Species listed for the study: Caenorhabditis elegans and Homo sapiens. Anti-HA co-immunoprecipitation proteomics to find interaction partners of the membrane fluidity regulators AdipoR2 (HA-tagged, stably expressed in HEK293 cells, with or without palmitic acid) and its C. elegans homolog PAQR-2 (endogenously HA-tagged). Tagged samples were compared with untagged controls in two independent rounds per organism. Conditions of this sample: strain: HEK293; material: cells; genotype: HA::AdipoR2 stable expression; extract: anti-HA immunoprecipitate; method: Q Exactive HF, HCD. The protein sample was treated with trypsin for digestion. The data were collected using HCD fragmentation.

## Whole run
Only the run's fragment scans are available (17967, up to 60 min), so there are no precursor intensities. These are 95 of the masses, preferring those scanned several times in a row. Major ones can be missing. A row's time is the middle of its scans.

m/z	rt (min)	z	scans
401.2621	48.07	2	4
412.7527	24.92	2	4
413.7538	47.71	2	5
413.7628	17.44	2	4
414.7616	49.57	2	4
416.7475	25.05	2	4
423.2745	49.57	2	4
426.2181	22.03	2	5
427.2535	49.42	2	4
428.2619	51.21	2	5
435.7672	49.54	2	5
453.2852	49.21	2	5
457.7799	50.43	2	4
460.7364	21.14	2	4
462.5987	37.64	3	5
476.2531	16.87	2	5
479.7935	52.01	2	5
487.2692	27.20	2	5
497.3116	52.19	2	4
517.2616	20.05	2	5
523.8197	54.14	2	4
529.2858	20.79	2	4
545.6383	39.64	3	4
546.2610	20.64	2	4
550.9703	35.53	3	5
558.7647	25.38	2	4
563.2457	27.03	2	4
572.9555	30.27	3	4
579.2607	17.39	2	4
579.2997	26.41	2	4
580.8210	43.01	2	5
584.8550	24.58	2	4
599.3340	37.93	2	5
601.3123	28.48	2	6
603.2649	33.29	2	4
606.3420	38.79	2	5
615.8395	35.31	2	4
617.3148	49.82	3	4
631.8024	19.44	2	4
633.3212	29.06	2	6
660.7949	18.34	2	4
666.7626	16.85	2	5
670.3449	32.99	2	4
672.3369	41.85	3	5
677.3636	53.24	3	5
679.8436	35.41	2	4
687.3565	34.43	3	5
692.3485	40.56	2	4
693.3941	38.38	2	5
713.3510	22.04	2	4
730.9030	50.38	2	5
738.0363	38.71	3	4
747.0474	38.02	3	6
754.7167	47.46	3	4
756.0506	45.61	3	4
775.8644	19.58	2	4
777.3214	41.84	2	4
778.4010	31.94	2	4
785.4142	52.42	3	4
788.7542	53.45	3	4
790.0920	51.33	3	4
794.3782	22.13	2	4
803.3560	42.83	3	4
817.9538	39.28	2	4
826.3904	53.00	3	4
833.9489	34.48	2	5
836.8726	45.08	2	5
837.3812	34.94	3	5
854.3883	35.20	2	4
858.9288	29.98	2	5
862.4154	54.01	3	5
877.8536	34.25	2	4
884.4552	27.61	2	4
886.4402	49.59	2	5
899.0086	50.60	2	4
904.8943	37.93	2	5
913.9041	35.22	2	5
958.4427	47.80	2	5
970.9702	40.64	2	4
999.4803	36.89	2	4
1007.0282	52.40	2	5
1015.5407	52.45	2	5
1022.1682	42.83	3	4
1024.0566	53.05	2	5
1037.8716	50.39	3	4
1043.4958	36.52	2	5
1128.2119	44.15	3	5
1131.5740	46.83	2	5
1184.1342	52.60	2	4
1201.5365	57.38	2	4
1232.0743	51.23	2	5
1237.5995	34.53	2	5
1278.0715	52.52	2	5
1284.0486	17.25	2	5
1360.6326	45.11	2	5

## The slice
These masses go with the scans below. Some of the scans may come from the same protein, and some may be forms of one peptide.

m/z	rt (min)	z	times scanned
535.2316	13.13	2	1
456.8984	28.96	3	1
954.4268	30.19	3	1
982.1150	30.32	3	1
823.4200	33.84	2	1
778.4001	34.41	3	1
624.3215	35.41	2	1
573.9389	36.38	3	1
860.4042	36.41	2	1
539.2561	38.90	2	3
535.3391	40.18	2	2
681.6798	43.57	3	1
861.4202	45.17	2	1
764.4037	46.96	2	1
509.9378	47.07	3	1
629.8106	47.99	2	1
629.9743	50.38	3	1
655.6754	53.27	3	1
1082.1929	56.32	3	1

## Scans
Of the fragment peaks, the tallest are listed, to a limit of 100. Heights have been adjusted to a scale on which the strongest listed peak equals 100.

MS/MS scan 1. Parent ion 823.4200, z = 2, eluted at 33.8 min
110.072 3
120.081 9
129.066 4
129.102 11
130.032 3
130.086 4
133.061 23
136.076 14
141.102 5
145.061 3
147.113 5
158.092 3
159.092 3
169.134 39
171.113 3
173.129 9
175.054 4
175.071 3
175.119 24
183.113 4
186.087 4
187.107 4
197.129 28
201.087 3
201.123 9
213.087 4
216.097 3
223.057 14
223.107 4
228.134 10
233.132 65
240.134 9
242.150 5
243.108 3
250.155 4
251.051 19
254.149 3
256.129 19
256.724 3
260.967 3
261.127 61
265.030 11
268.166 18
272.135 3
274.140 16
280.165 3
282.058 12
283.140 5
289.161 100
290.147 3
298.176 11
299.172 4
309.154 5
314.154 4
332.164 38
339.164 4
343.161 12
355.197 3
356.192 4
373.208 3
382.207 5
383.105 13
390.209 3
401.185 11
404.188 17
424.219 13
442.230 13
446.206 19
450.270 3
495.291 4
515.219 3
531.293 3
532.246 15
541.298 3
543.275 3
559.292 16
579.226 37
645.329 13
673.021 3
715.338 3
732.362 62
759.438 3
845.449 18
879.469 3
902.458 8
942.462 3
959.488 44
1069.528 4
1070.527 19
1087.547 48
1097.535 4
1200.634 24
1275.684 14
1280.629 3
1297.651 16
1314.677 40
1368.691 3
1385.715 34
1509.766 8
Candidate peptides:
- M[Oxidation]LANLQNISLQN[Deamidated]NR [0.95]
Peaks accounted for: 158.092 y1-NH3; 173.129 int. IS-CO; 175.119 y1; 183.113 int. IS-H2O; 186.087 int. AN; 197.129 b2-CH4SO; 201.123 int. IS; 228.134 int. NL; 233.132 a2; 242.150 int. LQ; 243.108 int. QN; 261.127 b2; 268.166 b3-CH4SO; 272.135 y2-NH3; 289.161 y2; 299.172 int. LAN; 314.154 b3-H2O; 332.164 b3; 356.192 int. NLQ; 382.207 b4-CH4SO; 404.188 y3; 446.206 b4; 495.291 b5-CH4SO; 515.219 y4-NH3; 531.293 a5; 532.246 y4; 559.292 b5; 645.329 y5; 715.338 y6-NH3; 732.362 y6; 845.449 y7; 942.462 y8-NH3; 959.488 y8; 1069.528 y9-H2O; 1070.527 y9-NH3; 1087.547 y9; 1200.634 y10; 1297.651 y11-NH3; 1314.677 y11; 1368.691 y12-NH3; 1385.715 y12

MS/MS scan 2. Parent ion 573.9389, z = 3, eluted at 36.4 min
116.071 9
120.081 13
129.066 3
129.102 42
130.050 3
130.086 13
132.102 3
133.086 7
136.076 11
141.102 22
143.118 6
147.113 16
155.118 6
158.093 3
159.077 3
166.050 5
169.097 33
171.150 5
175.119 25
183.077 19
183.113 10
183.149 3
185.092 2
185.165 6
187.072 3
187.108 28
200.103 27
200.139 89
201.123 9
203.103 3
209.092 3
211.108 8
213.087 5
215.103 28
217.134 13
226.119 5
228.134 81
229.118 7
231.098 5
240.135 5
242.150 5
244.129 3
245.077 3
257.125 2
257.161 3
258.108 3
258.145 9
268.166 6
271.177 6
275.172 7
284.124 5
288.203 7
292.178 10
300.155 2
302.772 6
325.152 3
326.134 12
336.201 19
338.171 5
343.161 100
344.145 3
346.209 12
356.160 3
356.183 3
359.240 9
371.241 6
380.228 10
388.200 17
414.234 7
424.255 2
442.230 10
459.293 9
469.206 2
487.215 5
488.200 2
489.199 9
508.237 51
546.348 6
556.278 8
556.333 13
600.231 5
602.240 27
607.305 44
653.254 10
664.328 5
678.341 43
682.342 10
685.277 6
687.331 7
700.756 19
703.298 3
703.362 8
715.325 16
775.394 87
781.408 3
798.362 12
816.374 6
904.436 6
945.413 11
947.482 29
Candidate peptides:
- AGDKDDITEPAVC[Methylthio]ALR [0.99]
Peaks accounted for: 129.066 b2; 158.093 y1-NH3; 175.119 y1; 268.166 int. PAV; 271.177 y2-NH3; 288.203 y2; 344.145 int. DDI; 359.240 y3; 388.200 y7++; 469.206 b5-H2O; 487.215 b5; 488.200 int. PAVC[Methylthio]A; 508.237 y4; 602.240 b6; 607.305 y5; 678.341 y6; 687.331 a7; 715.325 b7; 775.394 y7; 798.362 b8-H2O; 816.374 b8; 904.436 y8; 945.413 b9

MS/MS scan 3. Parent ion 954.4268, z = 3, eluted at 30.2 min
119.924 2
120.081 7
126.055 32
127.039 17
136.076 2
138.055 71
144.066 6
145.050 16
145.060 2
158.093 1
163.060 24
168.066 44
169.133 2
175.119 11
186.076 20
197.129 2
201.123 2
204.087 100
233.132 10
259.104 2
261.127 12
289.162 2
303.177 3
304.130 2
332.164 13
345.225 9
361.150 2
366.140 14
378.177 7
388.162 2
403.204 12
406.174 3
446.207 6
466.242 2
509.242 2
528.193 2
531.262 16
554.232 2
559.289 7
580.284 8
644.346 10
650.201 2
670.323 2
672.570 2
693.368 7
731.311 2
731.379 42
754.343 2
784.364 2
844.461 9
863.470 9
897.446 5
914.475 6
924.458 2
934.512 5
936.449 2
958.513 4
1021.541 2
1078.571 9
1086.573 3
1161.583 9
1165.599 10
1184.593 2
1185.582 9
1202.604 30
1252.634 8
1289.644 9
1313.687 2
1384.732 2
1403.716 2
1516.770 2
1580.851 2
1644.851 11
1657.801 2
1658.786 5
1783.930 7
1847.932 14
Candidate peptides:
- M[Oxidation]LANLQN[Glycan:HexNAc2Hex5]ISLQNNR [0.90]
Peaks accounted for: 138.055 HexNAc fragment; 144.066 HexNAc fragment; 158.093 y1-NH3; 168.066 HexNAc-2H2O; 175.119 y1; 186.076 HexNAc-H2O; 197.129 b2-CH4SO; 201.123 int. IS; 204.087 HexNAc; 233.132 a2; 261.127 b2; 289.162 y2; 332.164 b3; 366.140 HexHexNAc; 403.204 y3; 446.207 b4; 528.193 Hex2HexNAc; 531.262 y4; 559.289 b5; 644.346 y5; 670.323 b6-NH3; 731.379 y6; 784.364 b7-NH3; 844.461 y7; 897.446 b8-NH3; 914.475 b8; 924.458 Y1++; 958.513 y8; 1086.573 y9; 1313.687 y11; 1384.732 y12; 1644.851 Y0; 1847.932 Y1

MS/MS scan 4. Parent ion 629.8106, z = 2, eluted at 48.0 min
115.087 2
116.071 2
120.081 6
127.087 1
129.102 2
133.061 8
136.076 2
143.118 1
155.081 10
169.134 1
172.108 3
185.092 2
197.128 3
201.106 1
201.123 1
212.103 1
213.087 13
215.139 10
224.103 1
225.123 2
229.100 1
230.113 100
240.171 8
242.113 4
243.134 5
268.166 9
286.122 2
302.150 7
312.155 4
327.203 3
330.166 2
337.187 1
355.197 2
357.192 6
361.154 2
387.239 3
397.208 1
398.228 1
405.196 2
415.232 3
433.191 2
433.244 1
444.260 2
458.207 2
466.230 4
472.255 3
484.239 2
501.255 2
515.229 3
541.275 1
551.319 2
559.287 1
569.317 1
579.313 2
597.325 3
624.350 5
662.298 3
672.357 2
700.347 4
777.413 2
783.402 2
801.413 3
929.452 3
Candidate peptides:
- ELSPGIFGPMPN [0.99]
Peaks accounted for: 120.081 imm. F; 127.087 int. PG-CO; 133.061 y1; 155.081 int. PG; 185.092 int. SP; 201.106 int. PM-CO; 201.123 int. LS; 212.103 y2-H2O; 213.087 y2-NH3; 215.139 a2; 224.103 int. SPG-H2O; 225.123 b2-H2O; 229.100 int. PM; 230.113 y2; 242.113 int. SPG; 243.134 b2; 268.166 int. PGI; 286.122 int. GPM; 302.150 int. FGP; 312.155 b3-H2O; 330.166 b3; 355.197 int. LSPG; 361.154 y3; 415.232 int. PGIF; 433.191 int. FGPM; 458.207 y4; 466.230 b5-H2O; 472.255 int. PGIFG; 484.239 b5; 515.229 y5; 579.313 b6-H2O; 597.325 b6; 662.298 y6; 783.402 b8-H2O; 801.413 b8; 929.452 y9

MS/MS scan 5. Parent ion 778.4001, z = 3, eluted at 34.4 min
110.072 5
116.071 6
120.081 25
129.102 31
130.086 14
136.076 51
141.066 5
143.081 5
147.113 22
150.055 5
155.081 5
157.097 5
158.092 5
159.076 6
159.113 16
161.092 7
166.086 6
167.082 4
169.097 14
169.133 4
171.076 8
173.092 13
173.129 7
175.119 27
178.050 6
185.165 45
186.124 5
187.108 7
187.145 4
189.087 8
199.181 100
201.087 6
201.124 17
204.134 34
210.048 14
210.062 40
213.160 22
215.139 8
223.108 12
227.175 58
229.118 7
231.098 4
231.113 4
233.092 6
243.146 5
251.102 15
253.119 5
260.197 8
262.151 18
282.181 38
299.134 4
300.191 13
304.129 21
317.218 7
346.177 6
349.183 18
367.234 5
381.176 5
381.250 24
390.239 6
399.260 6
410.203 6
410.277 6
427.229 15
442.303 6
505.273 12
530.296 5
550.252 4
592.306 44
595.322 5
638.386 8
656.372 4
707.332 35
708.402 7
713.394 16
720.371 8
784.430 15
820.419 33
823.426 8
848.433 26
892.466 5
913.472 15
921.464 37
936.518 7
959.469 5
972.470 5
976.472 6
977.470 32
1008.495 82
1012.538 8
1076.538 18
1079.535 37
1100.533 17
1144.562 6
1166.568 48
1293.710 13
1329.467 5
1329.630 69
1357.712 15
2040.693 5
Candidate peptides:
- VLSVC[Trioxidation]PSNKPAIVEAGGM[Oxidation]QALGK [0.90]
Peaks accounted for: 129.102 y1-H2O; 130.086 y1-NH3; 147.113 y1; 159.113 y3++; 185.165 a2; 186.124 y2-H2O; 187.108 y2-NH3; 204.134 y2; 213.160 b2; 282.181 b3-H2O; 299.134 int. PSN; 300.191 b3; 317.218 y3; 381.250 b4-H2O; 399.260 b4; 410.277 int. KPAI; 427.229 int. PSNK; 550.252 b5; 595.322 y12++; 656.372 y7-CH4SO; 713.394 y8-CH4SO; 720.371 y7; 784.430 y9-CH4SO; 848.433 y9; 892.466 y18++; 913.472 y10-CH4SO; 976.472 b9; 977.470 y10; 1008.495 y20-H2O++; 1012.538 y11-CH4SO; 1076.538 y11; 1144.562 b11; 1293.710 y14-CH4SO; 1357.712 y14

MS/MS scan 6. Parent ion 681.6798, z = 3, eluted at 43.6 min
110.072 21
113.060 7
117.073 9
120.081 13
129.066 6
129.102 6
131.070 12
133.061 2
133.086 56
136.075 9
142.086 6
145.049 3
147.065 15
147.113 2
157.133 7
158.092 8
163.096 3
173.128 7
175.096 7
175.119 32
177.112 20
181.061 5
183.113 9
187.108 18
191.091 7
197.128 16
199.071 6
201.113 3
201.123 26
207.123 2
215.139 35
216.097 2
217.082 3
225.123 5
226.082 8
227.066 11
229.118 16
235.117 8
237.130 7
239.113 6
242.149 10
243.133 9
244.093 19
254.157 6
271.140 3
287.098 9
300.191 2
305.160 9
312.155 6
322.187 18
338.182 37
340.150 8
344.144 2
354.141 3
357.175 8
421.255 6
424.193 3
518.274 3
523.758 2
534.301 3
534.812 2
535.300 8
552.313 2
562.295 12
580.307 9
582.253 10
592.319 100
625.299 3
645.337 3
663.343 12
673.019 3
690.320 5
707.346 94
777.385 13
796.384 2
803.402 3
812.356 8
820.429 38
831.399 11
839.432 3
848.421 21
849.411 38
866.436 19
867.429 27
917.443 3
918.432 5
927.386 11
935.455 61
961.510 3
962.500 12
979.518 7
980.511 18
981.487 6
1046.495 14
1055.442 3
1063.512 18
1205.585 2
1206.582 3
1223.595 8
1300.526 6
Candidate peptides:
- ELSLHTNALQDLDGNVFR with an M+1 precursor [0.85]
- anything else [0.15]
Peaks accounted for: 110.072 imm. H; 120.081 imm. F; 158.092 y1-NH3; 173.128 int. LS-CO; 175.119 y1; 183.113 int. LS-H2O; 201.123 int. LS; 215.139 a2; 216.097 int. TN; 225.123 b2-H2O; 229.118 int. DL; 239.113 int. HT; 242.149 int. LQ; 243.133 b2; 244.093 int. QD; 271.140 int. GNV; 287.098 int. DGN; 305.160 y2-NH3; 312.155 b3-H2O; 322.187 y2; 338.182 int. SLH; 344.144 int. DLD; 357.175 int. LQD; 421.255 y3; 424.193 int. HTNA; 518.274 y4-NH3; 535.300 y4; 552.313 a5; 562.295 b5-H2O; 580.307 b5; 592.319 y5; 663.343 b6-H2O; 690.320 y6-NH3; 707.346 y6; 777.385 b7-H2O; 803.402 y7-NH3; 820.429 y7; 848.421 b8-H2O; 849.411 b8-NH3; 866.436 b8; 917.443 y8-H2O; 918.432 y8-NH3; 935.455 y8; 961.510 b9-H2O; 962.500 b9-NH3; 979.518 b9; 1046.495 y9-NH3; 1063.512 y9; 1205.585 b11-NH3; 1206.582 b11-NH3 M+1

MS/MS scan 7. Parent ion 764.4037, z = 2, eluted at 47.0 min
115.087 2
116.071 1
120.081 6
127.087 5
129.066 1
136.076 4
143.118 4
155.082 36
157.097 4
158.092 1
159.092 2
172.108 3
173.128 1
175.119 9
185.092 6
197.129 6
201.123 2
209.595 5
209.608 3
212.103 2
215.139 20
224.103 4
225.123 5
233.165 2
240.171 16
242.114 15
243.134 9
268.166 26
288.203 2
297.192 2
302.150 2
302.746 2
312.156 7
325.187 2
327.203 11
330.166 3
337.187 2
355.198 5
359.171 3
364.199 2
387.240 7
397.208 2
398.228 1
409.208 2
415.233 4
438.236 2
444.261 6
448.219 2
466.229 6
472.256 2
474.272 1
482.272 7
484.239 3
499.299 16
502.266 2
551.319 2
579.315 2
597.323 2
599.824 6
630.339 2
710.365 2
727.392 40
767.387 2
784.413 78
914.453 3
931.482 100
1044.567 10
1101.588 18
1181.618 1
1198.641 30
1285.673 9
Compared with scan 4, this peptide measures about 269.19 Da heavier. Recurring here: scan 4's b2, b3, b5 and b6. Shifted by that mass: that scan's y2 to 499.299 (y4 here), y3 to 630.339 (y5 here), y4 to 727.392 (y6 here), y5 to 784.413 (y7 here), y6 to 931.482 (y8 here).
Candidate peptides:
- ELSPGIFGPMPNLR [0.99]
Peaks accounted for: 120.081 imm. F; 127.087 int. PG-CO; 155.082 int. PG; 157.097 int. SP-CO; 158.092 y1-NH3; 173.128 int. LS-CO; 175.119 y1; 185.092 int. SP; 201.123 int. LS; 212.103 int. PN; 215.139 a2; 224.103 int. SPG-H2O; 225.123 b2-H2O; 242.114 int. SPG; 243.134 b2; 268.166 int. PGI; 288.203 y2; 302.150 int. FGP; 312.156 b3-H2O; 325.187 int. PNL; 330.166 b3; 355.198 int. LSPG; 409.208 b4-H2O; 415.233 int. PGIF; 466.229 b5-H2O; 472.256 int. PGIFG; 482.272 y4-NH3; 484.239 b5; 499.299 y4; 579.315 b6-H2O; 597.323 b6; 599.824 y11++; 630.339 y5; 710.365 y6-NH3; 727.392 y6; 767.387 y7-NH3; 784.413 y7; 914.453 y8-NH3; 931.482 y8; 1044.567 y9; 1101.588 y10; 1181.618 y11-NH3; 1198.641 y11; 1285.673 y12

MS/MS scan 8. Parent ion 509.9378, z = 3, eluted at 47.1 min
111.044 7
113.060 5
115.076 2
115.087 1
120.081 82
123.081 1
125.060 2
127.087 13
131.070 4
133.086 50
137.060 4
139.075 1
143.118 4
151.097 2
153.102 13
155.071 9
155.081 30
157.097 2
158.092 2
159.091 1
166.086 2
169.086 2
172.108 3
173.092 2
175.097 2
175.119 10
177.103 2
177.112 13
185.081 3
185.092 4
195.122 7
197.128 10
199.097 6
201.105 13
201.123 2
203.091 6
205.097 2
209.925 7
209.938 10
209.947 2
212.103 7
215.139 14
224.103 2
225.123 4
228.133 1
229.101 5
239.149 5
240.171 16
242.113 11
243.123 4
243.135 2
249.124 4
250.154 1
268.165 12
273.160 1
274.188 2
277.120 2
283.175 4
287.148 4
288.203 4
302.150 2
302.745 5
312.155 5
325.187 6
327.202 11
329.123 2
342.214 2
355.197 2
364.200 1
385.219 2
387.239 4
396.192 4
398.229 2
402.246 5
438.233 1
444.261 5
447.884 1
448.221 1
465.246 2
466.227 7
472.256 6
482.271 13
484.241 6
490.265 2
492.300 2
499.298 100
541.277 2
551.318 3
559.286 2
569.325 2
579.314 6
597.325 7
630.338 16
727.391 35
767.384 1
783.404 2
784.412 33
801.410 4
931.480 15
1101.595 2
Same neutral mass as scan 7, at another charge and at about the same time. Recurring here: scan 7's y1, y2, y4, y5, y6, y7, y8 and y10.
Candidate peptides:
- ELSPGIFGPMPNLR [0.99]
Peaks accounted for: 120.081 imm. F; 127.087 int. PG-CO; 155.081 int. PG; 157.097 int. SP-CO; 158.092 y1-NH3; 175.119 y1; 177.103 int. FG-CO; 185.092 int. SP; 201.105 int. PM-CO; 201.123 int. LS; 205.097 int. FG; 212.103 int. PN; 215.139 a2; 224.103 int. SPG-H2O; 225.123 b2-H2O; 228.133 int. NL; 229.101 int. PM; 242.113 int. SPG; 243.135 b2; 250.154 y4++; 268.165 int. PGI; 288.203 y2; 302.150 int. FGP; 312.155 b3-H2O; 325.187 int. PNL; 355.197 int. LSPG; 364.200 y6++; 385.219 y3-NH3; 402.246 y3; 466.227 b5-H2O; 472.256 int. PGIFG; 482.271 y4-NH3; 484.241 b5; 499.298 y4; 569.325 a6; 579.314 b6-H2O; 597.325 b6; 630.338 y5; 727.391 y6; 767.384 y7-NH3; 783.404 b8-H2O; 784.412 y7; 801.410 b8; 931.480 y8; 1101.595 y10

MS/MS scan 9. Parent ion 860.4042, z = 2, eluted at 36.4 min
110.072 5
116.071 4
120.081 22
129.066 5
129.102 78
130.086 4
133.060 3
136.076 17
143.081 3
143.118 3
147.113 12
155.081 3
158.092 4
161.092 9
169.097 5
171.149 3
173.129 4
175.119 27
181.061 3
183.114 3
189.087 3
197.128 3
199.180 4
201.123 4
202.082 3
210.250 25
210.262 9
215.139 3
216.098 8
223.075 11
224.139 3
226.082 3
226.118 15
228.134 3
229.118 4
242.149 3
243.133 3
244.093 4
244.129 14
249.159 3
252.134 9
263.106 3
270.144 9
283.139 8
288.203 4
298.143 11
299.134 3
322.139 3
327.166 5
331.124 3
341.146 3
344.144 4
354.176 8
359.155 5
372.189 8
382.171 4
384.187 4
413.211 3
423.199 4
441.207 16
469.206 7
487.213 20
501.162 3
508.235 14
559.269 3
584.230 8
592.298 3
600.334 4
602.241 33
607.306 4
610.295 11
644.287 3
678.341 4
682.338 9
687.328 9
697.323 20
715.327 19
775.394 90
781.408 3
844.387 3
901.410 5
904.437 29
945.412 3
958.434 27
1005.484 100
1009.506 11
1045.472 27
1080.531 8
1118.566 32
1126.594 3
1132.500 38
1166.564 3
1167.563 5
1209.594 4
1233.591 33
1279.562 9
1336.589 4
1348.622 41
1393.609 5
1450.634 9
Same neutral mass as scan 2, in a different charge state and at about the same time. Recurring here: scan 2's b9, y1, y2, y4, y5, y6, y7 and y8.
Candidate peptides:
- AGDKDDITEPAVC[Methylthio]ALR [0.99]
Peaks accounted for: 129.066 b2; 158.092 y1-NH3; 169.097 int. PA; 175.119 y1; 197.128 int. IT-H2O; 201.123 int. DI-CO; 215.139 int. IT; 216.098 a3; 226.082 b3-H2O; 229.118 int. DI; 244.093 b3; 244.129 int. DK; 288.203 y2; 344.144 int. DDI; 354.176 b4-H2O; 359.155 int. DKD; 372.189 b4; 469.206 b5-H2O; 487.213 b5; 508.235 y4; 584.230 b6-H2O; 602.241 b6; 607.306 y5; 678.341 y6; 687.328 a7; 715.327 b7; 775.394 y7; 904.437 y8; 945.412 b9; 1005.484 y9; 1118.566 y10; 1233.591 y11; 1348.622 y12

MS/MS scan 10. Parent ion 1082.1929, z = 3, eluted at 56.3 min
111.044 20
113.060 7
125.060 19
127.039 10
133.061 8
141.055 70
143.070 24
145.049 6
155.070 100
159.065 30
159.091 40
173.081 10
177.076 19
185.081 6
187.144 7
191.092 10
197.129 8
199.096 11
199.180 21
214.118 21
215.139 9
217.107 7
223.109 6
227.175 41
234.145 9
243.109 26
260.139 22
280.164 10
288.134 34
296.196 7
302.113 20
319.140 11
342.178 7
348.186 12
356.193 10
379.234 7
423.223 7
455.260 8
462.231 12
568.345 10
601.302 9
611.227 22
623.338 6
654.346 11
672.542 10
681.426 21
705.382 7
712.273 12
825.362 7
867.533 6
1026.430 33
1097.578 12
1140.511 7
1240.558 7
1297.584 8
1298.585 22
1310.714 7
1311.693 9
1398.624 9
Candidate peptides:
- ILVNQLSVDDVNVLTC[Methylthio]ATGTLSNLTC[Methylthio]NNSK with an M+3 precursor [0.98]
Peaks accounted for: 199.180 a2; 223.109 y4-NH3++; 227.175 b2; 234.145 y2; 342.178 int. VNQ; 348.186 y3; 356.193 int. NQL; 455.260 int. LVNQ; 462.231 y4; 568.345 b5; 611.227 y5; 681.426 b6; 712.273 y6; 825.362 y7; 867.533 b8; 1026.430 y9; 1097.578 b10; 1240.558 y11; 1297.584 y12; 1298.585 y12 M+1; 1310.714 b12; 1398.624 y13

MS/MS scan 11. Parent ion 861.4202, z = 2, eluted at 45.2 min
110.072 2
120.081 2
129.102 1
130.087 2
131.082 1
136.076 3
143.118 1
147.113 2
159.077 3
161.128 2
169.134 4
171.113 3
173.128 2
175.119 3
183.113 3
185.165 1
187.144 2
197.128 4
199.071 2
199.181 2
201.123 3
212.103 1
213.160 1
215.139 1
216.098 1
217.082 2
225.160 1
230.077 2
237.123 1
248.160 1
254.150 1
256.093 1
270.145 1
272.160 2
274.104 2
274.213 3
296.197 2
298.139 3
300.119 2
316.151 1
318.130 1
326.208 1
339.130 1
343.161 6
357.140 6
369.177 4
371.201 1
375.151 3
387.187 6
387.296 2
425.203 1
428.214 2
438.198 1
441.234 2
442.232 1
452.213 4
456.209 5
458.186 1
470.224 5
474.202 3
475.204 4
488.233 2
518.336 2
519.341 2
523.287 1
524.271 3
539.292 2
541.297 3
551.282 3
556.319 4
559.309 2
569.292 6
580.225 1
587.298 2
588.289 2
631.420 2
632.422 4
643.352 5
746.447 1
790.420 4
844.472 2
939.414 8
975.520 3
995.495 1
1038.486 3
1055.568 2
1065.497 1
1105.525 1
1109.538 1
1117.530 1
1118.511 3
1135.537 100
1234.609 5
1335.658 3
Candidate peptides:
- LGTDTVPVC[Methylthio]FSPANVR [0.99]
Peaks accounted for: 120.081 imm. F; 131.082 int. GT-CO; 143.118 a2; 159.077 int. GT; 169.134 int. VP-CO; 171.113 b2; 173.128 int. TV-CO; 175.119 y1; 183.113 int. TV-H2O; 197.128 int. VP; 199.071 int. TD-H2O; 201.123 int. TV; 217.082 int. TD; 254.150 b3-H2O; 256.093 int. GTD-H2O; 272.160 b3; 274.104 int. GTD; 296.197 int. VPV; 298.139 int. DTV-H2O; 300.119 int. TDT-H2O; 316.151 int. DTV; 318.130 int. TDT; 369.177 b4-H2O; 371.201 y3-NH3; 375.151 int. GTDT; 387.187 b4; 470.224 b5-H2O; 488.233 b5; 539.292 y5-NH3; 556.319 y5; 559.309 a6; 569.292 b6-H2O; 580.225 int. PVC[Methylthio]FS; 587.298 b6; 643.352 y6; 790.420 y7; 939.414 y8; 1038.486 y9; 1117.530 y10-H2O; 1118.511 y10-NH3; 1135.537 y10; 1234.609 y11; 1335.658 y12

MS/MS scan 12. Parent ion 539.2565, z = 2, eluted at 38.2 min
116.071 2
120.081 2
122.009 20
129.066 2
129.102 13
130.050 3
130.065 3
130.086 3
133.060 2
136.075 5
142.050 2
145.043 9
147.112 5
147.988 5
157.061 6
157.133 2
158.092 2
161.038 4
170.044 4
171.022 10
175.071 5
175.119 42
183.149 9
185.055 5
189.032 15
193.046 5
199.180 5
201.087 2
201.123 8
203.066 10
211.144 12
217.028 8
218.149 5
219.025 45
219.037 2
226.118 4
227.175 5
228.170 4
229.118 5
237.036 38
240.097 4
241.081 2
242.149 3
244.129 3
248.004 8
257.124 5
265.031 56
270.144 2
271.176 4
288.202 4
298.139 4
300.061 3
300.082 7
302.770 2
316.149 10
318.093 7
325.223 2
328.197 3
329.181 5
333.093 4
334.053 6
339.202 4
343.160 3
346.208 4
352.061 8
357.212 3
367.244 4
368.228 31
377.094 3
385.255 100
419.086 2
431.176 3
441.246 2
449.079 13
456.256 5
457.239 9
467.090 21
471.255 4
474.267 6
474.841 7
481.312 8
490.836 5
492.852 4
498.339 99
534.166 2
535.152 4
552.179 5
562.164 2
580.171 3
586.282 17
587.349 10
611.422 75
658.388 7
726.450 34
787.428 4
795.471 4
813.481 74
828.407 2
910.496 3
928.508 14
Candidate peptides:
- C[Methylthio]DSDILPLR [0.99]
Peaks accounted for: 122.009 a1; 158.092 y1-NH3; 175.071 int. DS-CO; 175.119 y1; 183.149 int. LP-CO; 185.055 int. DS-H2O; 199.180 int. IL-CO; 201.123 int. DI-CO; 203.066 int. DS; 211.144 int. LP; 227.175 int. IL; 229.118 int. DI; 237.036 a2; 265.031 b2; 271.176 y2-NH3; 288.202 y2; 298.139 int. SDI-H2O; 300.082 int. DSD-H2O; 316.149 int. SDI; 318.093 int. DSD; 334.053 b3-H2O; 352.061 b3; 367.244 y3-H2O; 368.228 y3-NH3; 385.255 y3; 431.176 int. DSDI; 449.079 b4-H2O; 467.090 b4; 481.312 y4-NH3; 498.339 y4; 552.179 a5; 562.164 b5-H2O; 580.171 b5; 611.422 y5; 726.450 y6; 795.471 y7-H2O; 813.481 y7; 910.496 y8-H2O; 928.508 y8

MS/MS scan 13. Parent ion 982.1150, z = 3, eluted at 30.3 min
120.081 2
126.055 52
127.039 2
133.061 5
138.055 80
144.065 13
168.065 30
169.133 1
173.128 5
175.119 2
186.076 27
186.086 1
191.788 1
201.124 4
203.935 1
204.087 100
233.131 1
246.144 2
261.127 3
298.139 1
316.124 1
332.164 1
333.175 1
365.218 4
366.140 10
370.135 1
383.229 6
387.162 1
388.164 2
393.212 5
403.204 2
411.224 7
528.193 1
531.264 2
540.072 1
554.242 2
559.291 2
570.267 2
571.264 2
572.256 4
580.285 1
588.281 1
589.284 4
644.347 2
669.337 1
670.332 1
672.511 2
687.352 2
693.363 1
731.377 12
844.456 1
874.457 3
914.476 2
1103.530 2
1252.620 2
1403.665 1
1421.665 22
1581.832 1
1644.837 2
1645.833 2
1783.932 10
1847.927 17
Candidate peptides:
- M[Oxidation]LANLQN[Glycan:HexNAc4Hex3]ISLQNNR with an M+1 precursor [0.90]
Peaks accounted for: 138.055 HexNAc fragment; 144.065 HexNAc fragment; 168.065 HexNAc-2H2O; 173.128 int. IS-CO; 175.119 y1; 186.076 HexNAc-H2O; 186.086 int. AN; 201.124 int. IS; 204.087 HexNAc; 233.131 a2; 261.127 b2; 332.164 b3; 366.140 HexHexNAc; 403.204 y3; 528.193 Hex2HexNAc; 531.264 y4; 559.291 b5; 644.347 y5; 669.337 b6-H2O; 687.352 b6; 731.377 y6; 844.456 y7; 914.476 b8; 1644.837 Y0; 1645.833 Y0 M+1; 1847.927 Y1

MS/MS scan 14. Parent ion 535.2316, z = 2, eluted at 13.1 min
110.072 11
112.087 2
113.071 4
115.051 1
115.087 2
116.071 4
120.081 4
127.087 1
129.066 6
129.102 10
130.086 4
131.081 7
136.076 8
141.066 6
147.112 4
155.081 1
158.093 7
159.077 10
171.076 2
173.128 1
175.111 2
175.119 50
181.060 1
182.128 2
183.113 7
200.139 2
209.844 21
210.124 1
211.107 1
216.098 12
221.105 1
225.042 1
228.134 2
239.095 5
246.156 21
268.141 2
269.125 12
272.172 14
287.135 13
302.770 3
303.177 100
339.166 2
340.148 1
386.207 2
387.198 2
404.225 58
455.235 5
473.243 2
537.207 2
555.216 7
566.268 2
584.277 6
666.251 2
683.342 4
Candidate peptides:
- ASQVEC[Methylthio]TGAR with an M+2 precursor [0.90]
Peaks accounted for: 112.087 imm. R-NH3; 129.066 int. GA; 131.081 a2; 141.066 b2-H2O; 158.093 y1-NH3; 159.077 b2; 175.119 y1; 200.139 int. QV-CO; 216.098 int. SQ; 228.134 int. QV; 246.156 y2; 269.125 b3-H2O; 287.135 b3; 303.177 y3; 386.207 b4; 387.198 y4-NH3; 404.225 y4

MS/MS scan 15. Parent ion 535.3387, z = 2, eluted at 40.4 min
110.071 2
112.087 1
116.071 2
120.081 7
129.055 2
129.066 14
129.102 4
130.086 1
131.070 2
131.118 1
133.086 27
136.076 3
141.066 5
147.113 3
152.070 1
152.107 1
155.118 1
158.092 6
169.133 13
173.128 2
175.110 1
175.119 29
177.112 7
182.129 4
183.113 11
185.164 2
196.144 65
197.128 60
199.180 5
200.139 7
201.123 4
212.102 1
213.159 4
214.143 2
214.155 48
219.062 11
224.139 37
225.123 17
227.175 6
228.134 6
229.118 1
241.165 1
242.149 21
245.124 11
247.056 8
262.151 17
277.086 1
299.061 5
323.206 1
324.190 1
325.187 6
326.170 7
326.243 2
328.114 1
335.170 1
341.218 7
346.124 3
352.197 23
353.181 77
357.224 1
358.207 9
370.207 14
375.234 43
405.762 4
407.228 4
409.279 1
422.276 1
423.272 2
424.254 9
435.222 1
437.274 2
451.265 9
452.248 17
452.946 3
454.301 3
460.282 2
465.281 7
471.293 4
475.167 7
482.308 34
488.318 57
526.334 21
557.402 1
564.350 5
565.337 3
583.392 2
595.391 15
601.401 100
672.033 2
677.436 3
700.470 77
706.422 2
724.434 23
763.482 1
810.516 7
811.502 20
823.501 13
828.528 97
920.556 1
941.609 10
Candidate peptides:
- QLQVLILSR [0.99]
Peaks accounted for: 112.087 imm. R-NH3; 158.092 y1-NH3; 173.128 int. LS-CO; 175.119 y1; 183.113 int. LS-H2O; 185.164 int. VL-CO; 199.180 int. LI-CO; 200.139 int. QV-CO; 201.123 int. LS; 213.159 int. VL; 214.155 a2; 224.139 b2-H2O; 225.123 b2-NH3; 227.175 int. LI; 228.134 int. QV; 242.149 b2; 245.124 y2-NH3; 262.151 y2; 326.243 int. VLI; 341.218 int. LQV; 352.197 b3-H2O; 353.181 b3-NH3; 357.224 y3-H2O; 358.207 y3-NH3; 370.207 b3; 375.234 y3; 405.762 y7-H2O++; 451.265 b4-H2O; 452.248 b4-NH3; 454.301 int. LQVL; 471.293 y4-NH3; 488.318 y4; 526.334 p-H2O++; 564.350 b5-H2O; 565.337 b5-NH3; 583.392 y5-H2O; 601.401 y5; 677.436 b6-H2O; 700.470 y6; 810.516 y7-H2O; 811.502 y7-NH3; 828.528 y7; 941.609 y8

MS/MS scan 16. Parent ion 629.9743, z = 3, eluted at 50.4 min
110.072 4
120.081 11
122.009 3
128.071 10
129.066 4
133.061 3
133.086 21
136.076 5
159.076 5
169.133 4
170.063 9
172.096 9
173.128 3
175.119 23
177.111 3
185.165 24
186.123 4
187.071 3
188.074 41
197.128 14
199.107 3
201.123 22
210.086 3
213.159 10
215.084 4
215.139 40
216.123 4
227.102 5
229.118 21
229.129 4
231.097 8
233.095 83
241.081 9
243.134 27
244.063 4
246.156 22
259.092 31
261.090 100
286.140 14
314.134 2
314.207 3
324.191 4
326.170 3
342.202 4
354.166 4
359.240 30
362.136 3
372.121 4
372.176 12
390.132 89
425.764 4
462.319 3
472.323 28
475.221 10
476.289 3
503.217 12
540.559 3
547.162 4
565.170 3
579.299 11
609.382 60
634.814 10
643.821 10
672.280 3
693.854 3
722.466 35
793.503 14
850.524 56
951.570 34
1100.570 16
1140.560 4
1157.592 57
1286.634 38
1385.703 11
Candidate peptides:
- MEEIVEGC[Methylthio]TGALHILAR [0.99]
Peaks accounted for: 110.072 imm. H; 129.066 int. GA; 159.076 int. TG; 175.119 y1; 185.165 int. IV-CO; 187.071 int. EG; 201.123 int. VE-CO; 213.159 int. IV; 215.139 int. EI-CO; 229.118 int. VE; 229.129 y2-NH3; 231.097 int. EE-CO; 233.095 a2; 241.081 int. EE-H2O; 243.134 int. EI; 246.156 y2; 259.092 int. EE; 261.090 b2; 286.140 int. VEG; 324.191 int. EIV-H2O; 342.202 int. EIV; 354.166 int. EEI-H2O; 359.240 y3; 362.136 a3; 372.121 b3-H2O; 372.176 int. EEI; 390.132 b3; 425.764 y8++; 472.323 y4; 475.221 a4; 476.289 y9++; 503.217 b4; 579.299 y11++; 609.382 y5; 634.814 y12-H2O++; 643.821 y12++; 722.466 y6; 793.503 y7; 850.524 y8; 951.570 y9; 1100.570 y10; 1140.560 y11-NH3; 1157.592 y11; 1286.634 y12; 1385.703 y13

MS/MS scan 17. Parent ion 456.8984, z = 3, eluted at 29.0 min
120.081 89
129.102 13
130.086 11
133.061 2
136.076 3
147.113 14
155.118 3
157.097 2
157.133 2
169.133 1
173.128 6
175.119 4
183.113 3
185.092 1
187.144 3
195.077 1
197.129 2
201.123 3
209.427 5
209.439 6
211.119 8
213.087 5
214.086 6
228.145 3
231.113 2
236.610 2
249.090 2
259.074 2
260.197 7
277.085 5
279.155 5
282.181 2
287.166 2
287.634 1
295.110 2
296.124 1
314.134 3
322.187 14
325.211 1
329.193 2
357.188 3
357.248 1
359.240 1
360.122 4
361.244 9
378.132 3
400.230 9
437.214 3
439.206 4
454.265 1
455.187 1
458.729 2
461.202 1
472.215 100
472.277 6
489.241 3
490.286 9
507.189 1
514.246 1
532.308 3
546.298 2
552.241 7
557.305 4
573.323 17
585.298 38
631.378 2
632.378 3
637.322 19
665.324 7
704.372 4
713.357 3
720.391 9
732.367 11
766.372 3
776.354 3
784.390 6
Candidate peptides:
- AREDIFM[Oxidation]ETLK [0.99]
Peaks accounted for: 120.081 imm. F; 129.102 y1-H2O; 130.086 y1-NH3; 147.113 y1; 211.119 b2-NH3; 228.145 b2; 236.610 b4++; 249.090 int. M[Oxidation]E-CO; 259.074 int. M[Oxidation]E-H2O; 260.197 y2; 277.085 int. M[Oxidation]E; 295.110 int. FM[Oxidation]; 329.193 a3; 357.188 b3; 360.122 int. M[Oxidation]ET-H2O; 361.244 y3; 378.132 int. M[Oxidation]ET; 455.187 b4-NH3; 472.215 b4; 472.277 y4-H2O; 490.286 y4; 557.305 a5; 573.323 y5-CH4SO; 585.298 b5; 637.322 y5; 704.372 a6; 720.391 y6-CH4SO; 732.367 b6; 766.372 y6-H2O; 784.390 y6

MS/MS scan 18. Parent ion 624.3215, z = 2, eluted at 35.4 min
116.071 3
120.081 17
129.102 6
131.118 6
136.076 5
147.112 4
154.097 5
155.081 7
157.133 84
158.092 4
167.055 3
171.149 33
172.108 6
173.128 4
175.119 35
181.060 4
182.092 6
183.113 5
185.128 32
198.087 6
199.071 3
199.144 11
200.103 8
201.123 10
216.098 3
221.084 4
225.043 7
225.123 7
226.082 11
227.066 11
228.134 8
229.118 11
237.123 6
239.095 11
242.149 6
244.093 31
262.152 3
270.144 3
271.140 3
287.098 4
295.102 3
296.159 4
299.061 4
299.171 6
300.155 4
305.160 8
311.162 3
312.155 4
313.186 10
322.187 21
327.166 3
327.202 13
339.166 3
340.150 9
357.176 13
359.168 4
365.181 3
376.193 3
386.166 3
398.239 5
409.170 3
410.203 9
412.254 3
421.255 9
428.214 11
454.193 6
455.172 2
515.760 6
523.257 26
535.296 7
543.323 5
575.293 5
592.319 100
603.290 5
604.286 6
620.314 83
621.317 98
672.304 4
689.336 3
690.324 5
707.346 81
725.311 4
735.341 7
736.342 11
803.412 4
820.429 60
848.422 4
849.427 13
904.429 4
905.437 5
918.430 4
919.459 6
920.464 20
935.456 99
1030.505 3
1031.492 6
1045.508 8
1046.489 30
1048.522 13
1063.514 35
Candidate peptides:
- ALQDLDGNVFR [0.99]
Peaks accounted for: 120.081 imm. F; 157.133 a2; 158.092 y1-NH3; 175.119 y1; 185.128 b2; 201.123 int. DL-CO; 216.098 int. QD-CO; 229.118 int. DL; 242.149 int. LQ; 244.093 int. QD; 271.140 int. GNV; 287.098 int. DGN; 296.159 b3-NH3; 305.160 y2-NH3; 313.186 b3; 322.187 y2; 357.176 int. LQD; 386.166 int. DGNV; 410.203 b4-H2O; 421.255 y3; 428.214 b4; 523.257 y9-H2O++; 535.296 y4; 575.293 y5-NH3; 592.319 y5; 689.336 y6-H2O; 690.324 y6-NH3; 707.346 y6; 820.429 y7; 918.430 y8-NH3; 935.456 y8; 1045.508 y9-H2O; 1046.489 y9-NH3; 1063.514 y9

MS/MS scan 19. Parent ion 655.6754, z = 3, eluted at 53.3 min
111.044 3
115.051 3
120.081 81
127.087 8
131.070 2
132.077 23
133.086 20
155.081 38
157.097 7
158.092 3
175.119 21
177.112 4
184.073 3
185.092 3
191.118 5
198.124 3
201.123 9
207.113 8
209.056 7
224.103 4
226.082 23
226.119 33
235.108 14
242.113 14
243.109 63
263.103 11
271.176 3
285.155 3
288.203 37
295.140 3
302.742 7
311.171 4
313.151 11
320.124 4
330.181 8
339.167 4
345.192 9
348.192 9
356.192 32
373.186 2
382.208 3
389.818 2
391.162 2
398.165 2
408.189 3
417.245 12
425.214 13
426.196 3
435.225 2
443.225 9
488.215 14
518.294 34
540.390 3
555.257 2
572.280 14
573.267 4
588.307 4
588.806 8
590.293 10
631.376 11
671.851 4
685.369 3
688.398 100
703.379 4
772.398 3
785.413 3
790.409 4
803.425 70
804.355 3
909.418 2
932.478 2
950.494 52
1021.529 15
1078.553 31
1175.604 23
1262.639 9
Candidate peptides:
- NQISFISPGAFN[Deamidated]GLTELR [0.99]
Peaks accounted for: 120.081 imm. F; 127.087 int. PG-CO; 155.081 int. PG; 157.097 int. SP-CO; 158.092 y1-NH3; 175.119 y1; 185.092 int. SP; 201.123 int. IS; 207.113 int. SF-CO; 224.103 int. SPG-H2O; 226.082 b2-NH3; 226.119 int. PGA; 235.108 int. SF; 242.113 int. SPG; 243.109 b2; 263.103 int. FN[Deamidated]; 271.176 y2-NH3; 288.203 y2; 313.151 int. SPGA; 320.124 int. FN[Deamidated]G; 330.181 int. ISF-H2O; 339.167 b3-NH3; 348.192 int. ISF; 356.192 b3; 373.186 int. PGAF; 391.162 int. GAFN[Deamidated]; 417.245 y3; 425.214 b4-H2O; 426.196 b4-NH3; 435.225 int. SFIS; 443.225 b4; 488.215 int. PGAFN[Deamidated]; 518.294 y4; 572.280 b5-H2O; 573.267 b5-NH3; 588.307 y11++; 590.293 b5; 631.376 y5; 685.369 b6-H2O; 688.398 y6; 703.379 b6; 772.398 b7-H2O; 785.413 y7-H2O; 790.409 b7; 803.425 y7; 932.478 y8-H2O; 950.494 y8; 1021.529 y9; 1078.553 y10; 1175.604 y11; 1262.639 y12

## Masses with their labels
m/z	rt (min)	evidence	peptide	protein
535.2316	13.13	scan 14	ASQVEC[Methylthio]TGAR with an M+2 precursor	LRRC15
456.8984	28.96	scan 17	AREDIFM[Oxidation]ETLK	AZGP1
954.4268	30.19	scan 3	M[Oxidation]LANLQN[Glycan:HexNAc2Hex5]ISLQNNR	LRRC15
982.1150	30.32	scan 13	M[Oxidation]LANLQN[Glycan:HexNAc4Hex3]ISLQNNR with an M+1 precursor	LRRC15
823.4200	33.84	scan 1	M[Oxidation]LANLQNISLQN[Deamidated]NR	LRRC15
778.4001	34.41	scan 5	VLSVC[Trioxidation]PSNKPAIVEAGGM[Oxidation]QALGK	JUP
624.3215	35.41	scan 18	ALQDLDGNVFR	LRRC15
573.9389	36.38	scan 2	AGDKDDITEPAVC[Methylthio]ALR	JUP
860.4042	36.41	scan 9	AGDKDDITEPAVC[Methylthio]ALR	JUP
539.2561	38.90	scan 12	C[Methylthio]DSDILPLR	LRRC15
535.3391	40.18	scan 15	QLQVLILSR	LRRC15
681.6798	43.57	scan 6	ELSLHTNALQDLDGNVFR with an M+1 precursor	LRRC15
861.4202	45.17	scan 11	LGTDTVPVC[Methylthio]FSPANVR	LRRC15
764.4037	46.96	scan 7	ELSPGIFGPMPNLR	LRRC15
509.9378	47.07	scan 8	ELSPGIFGPMPNLR	LRRC15
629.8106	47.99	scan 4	ELSPGIFGPMPN	LRRC15
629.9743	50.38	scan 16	MEEIVEGC[Methylthio]TGALHILAR	JUP (or a close relative)
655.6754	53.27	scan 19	NQISFISPGAFN[Deamidated]GLTELR	LRRC15
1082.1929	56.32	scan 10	ILVNQLSVDDVNVLTC[Methylthio]ATGTLSNLTC[Methylthio]NNSK with an M+3 precursor	JUP

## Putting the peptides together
- Scans 1, 3, 4, 6, 7, 8, 11, 12, 13, 14, 15, 18 and 19: 10 peptides of Leucine-rich repeat-containing protein 15 (LRRC15, Q8TF66). These scans cover residues 34-43, 283-296, 318-376, 427-435 and 445-460 of its 581 residues.
- Scans 2, 5, 9, 10 and 16: 4 peptides of Junction plakoglobin (JUP, P14923). These scans cover residues 337-359, 395-424, 445-460 and 556-572 of its 745 residues. 1 of the peptides could also come from a close relative.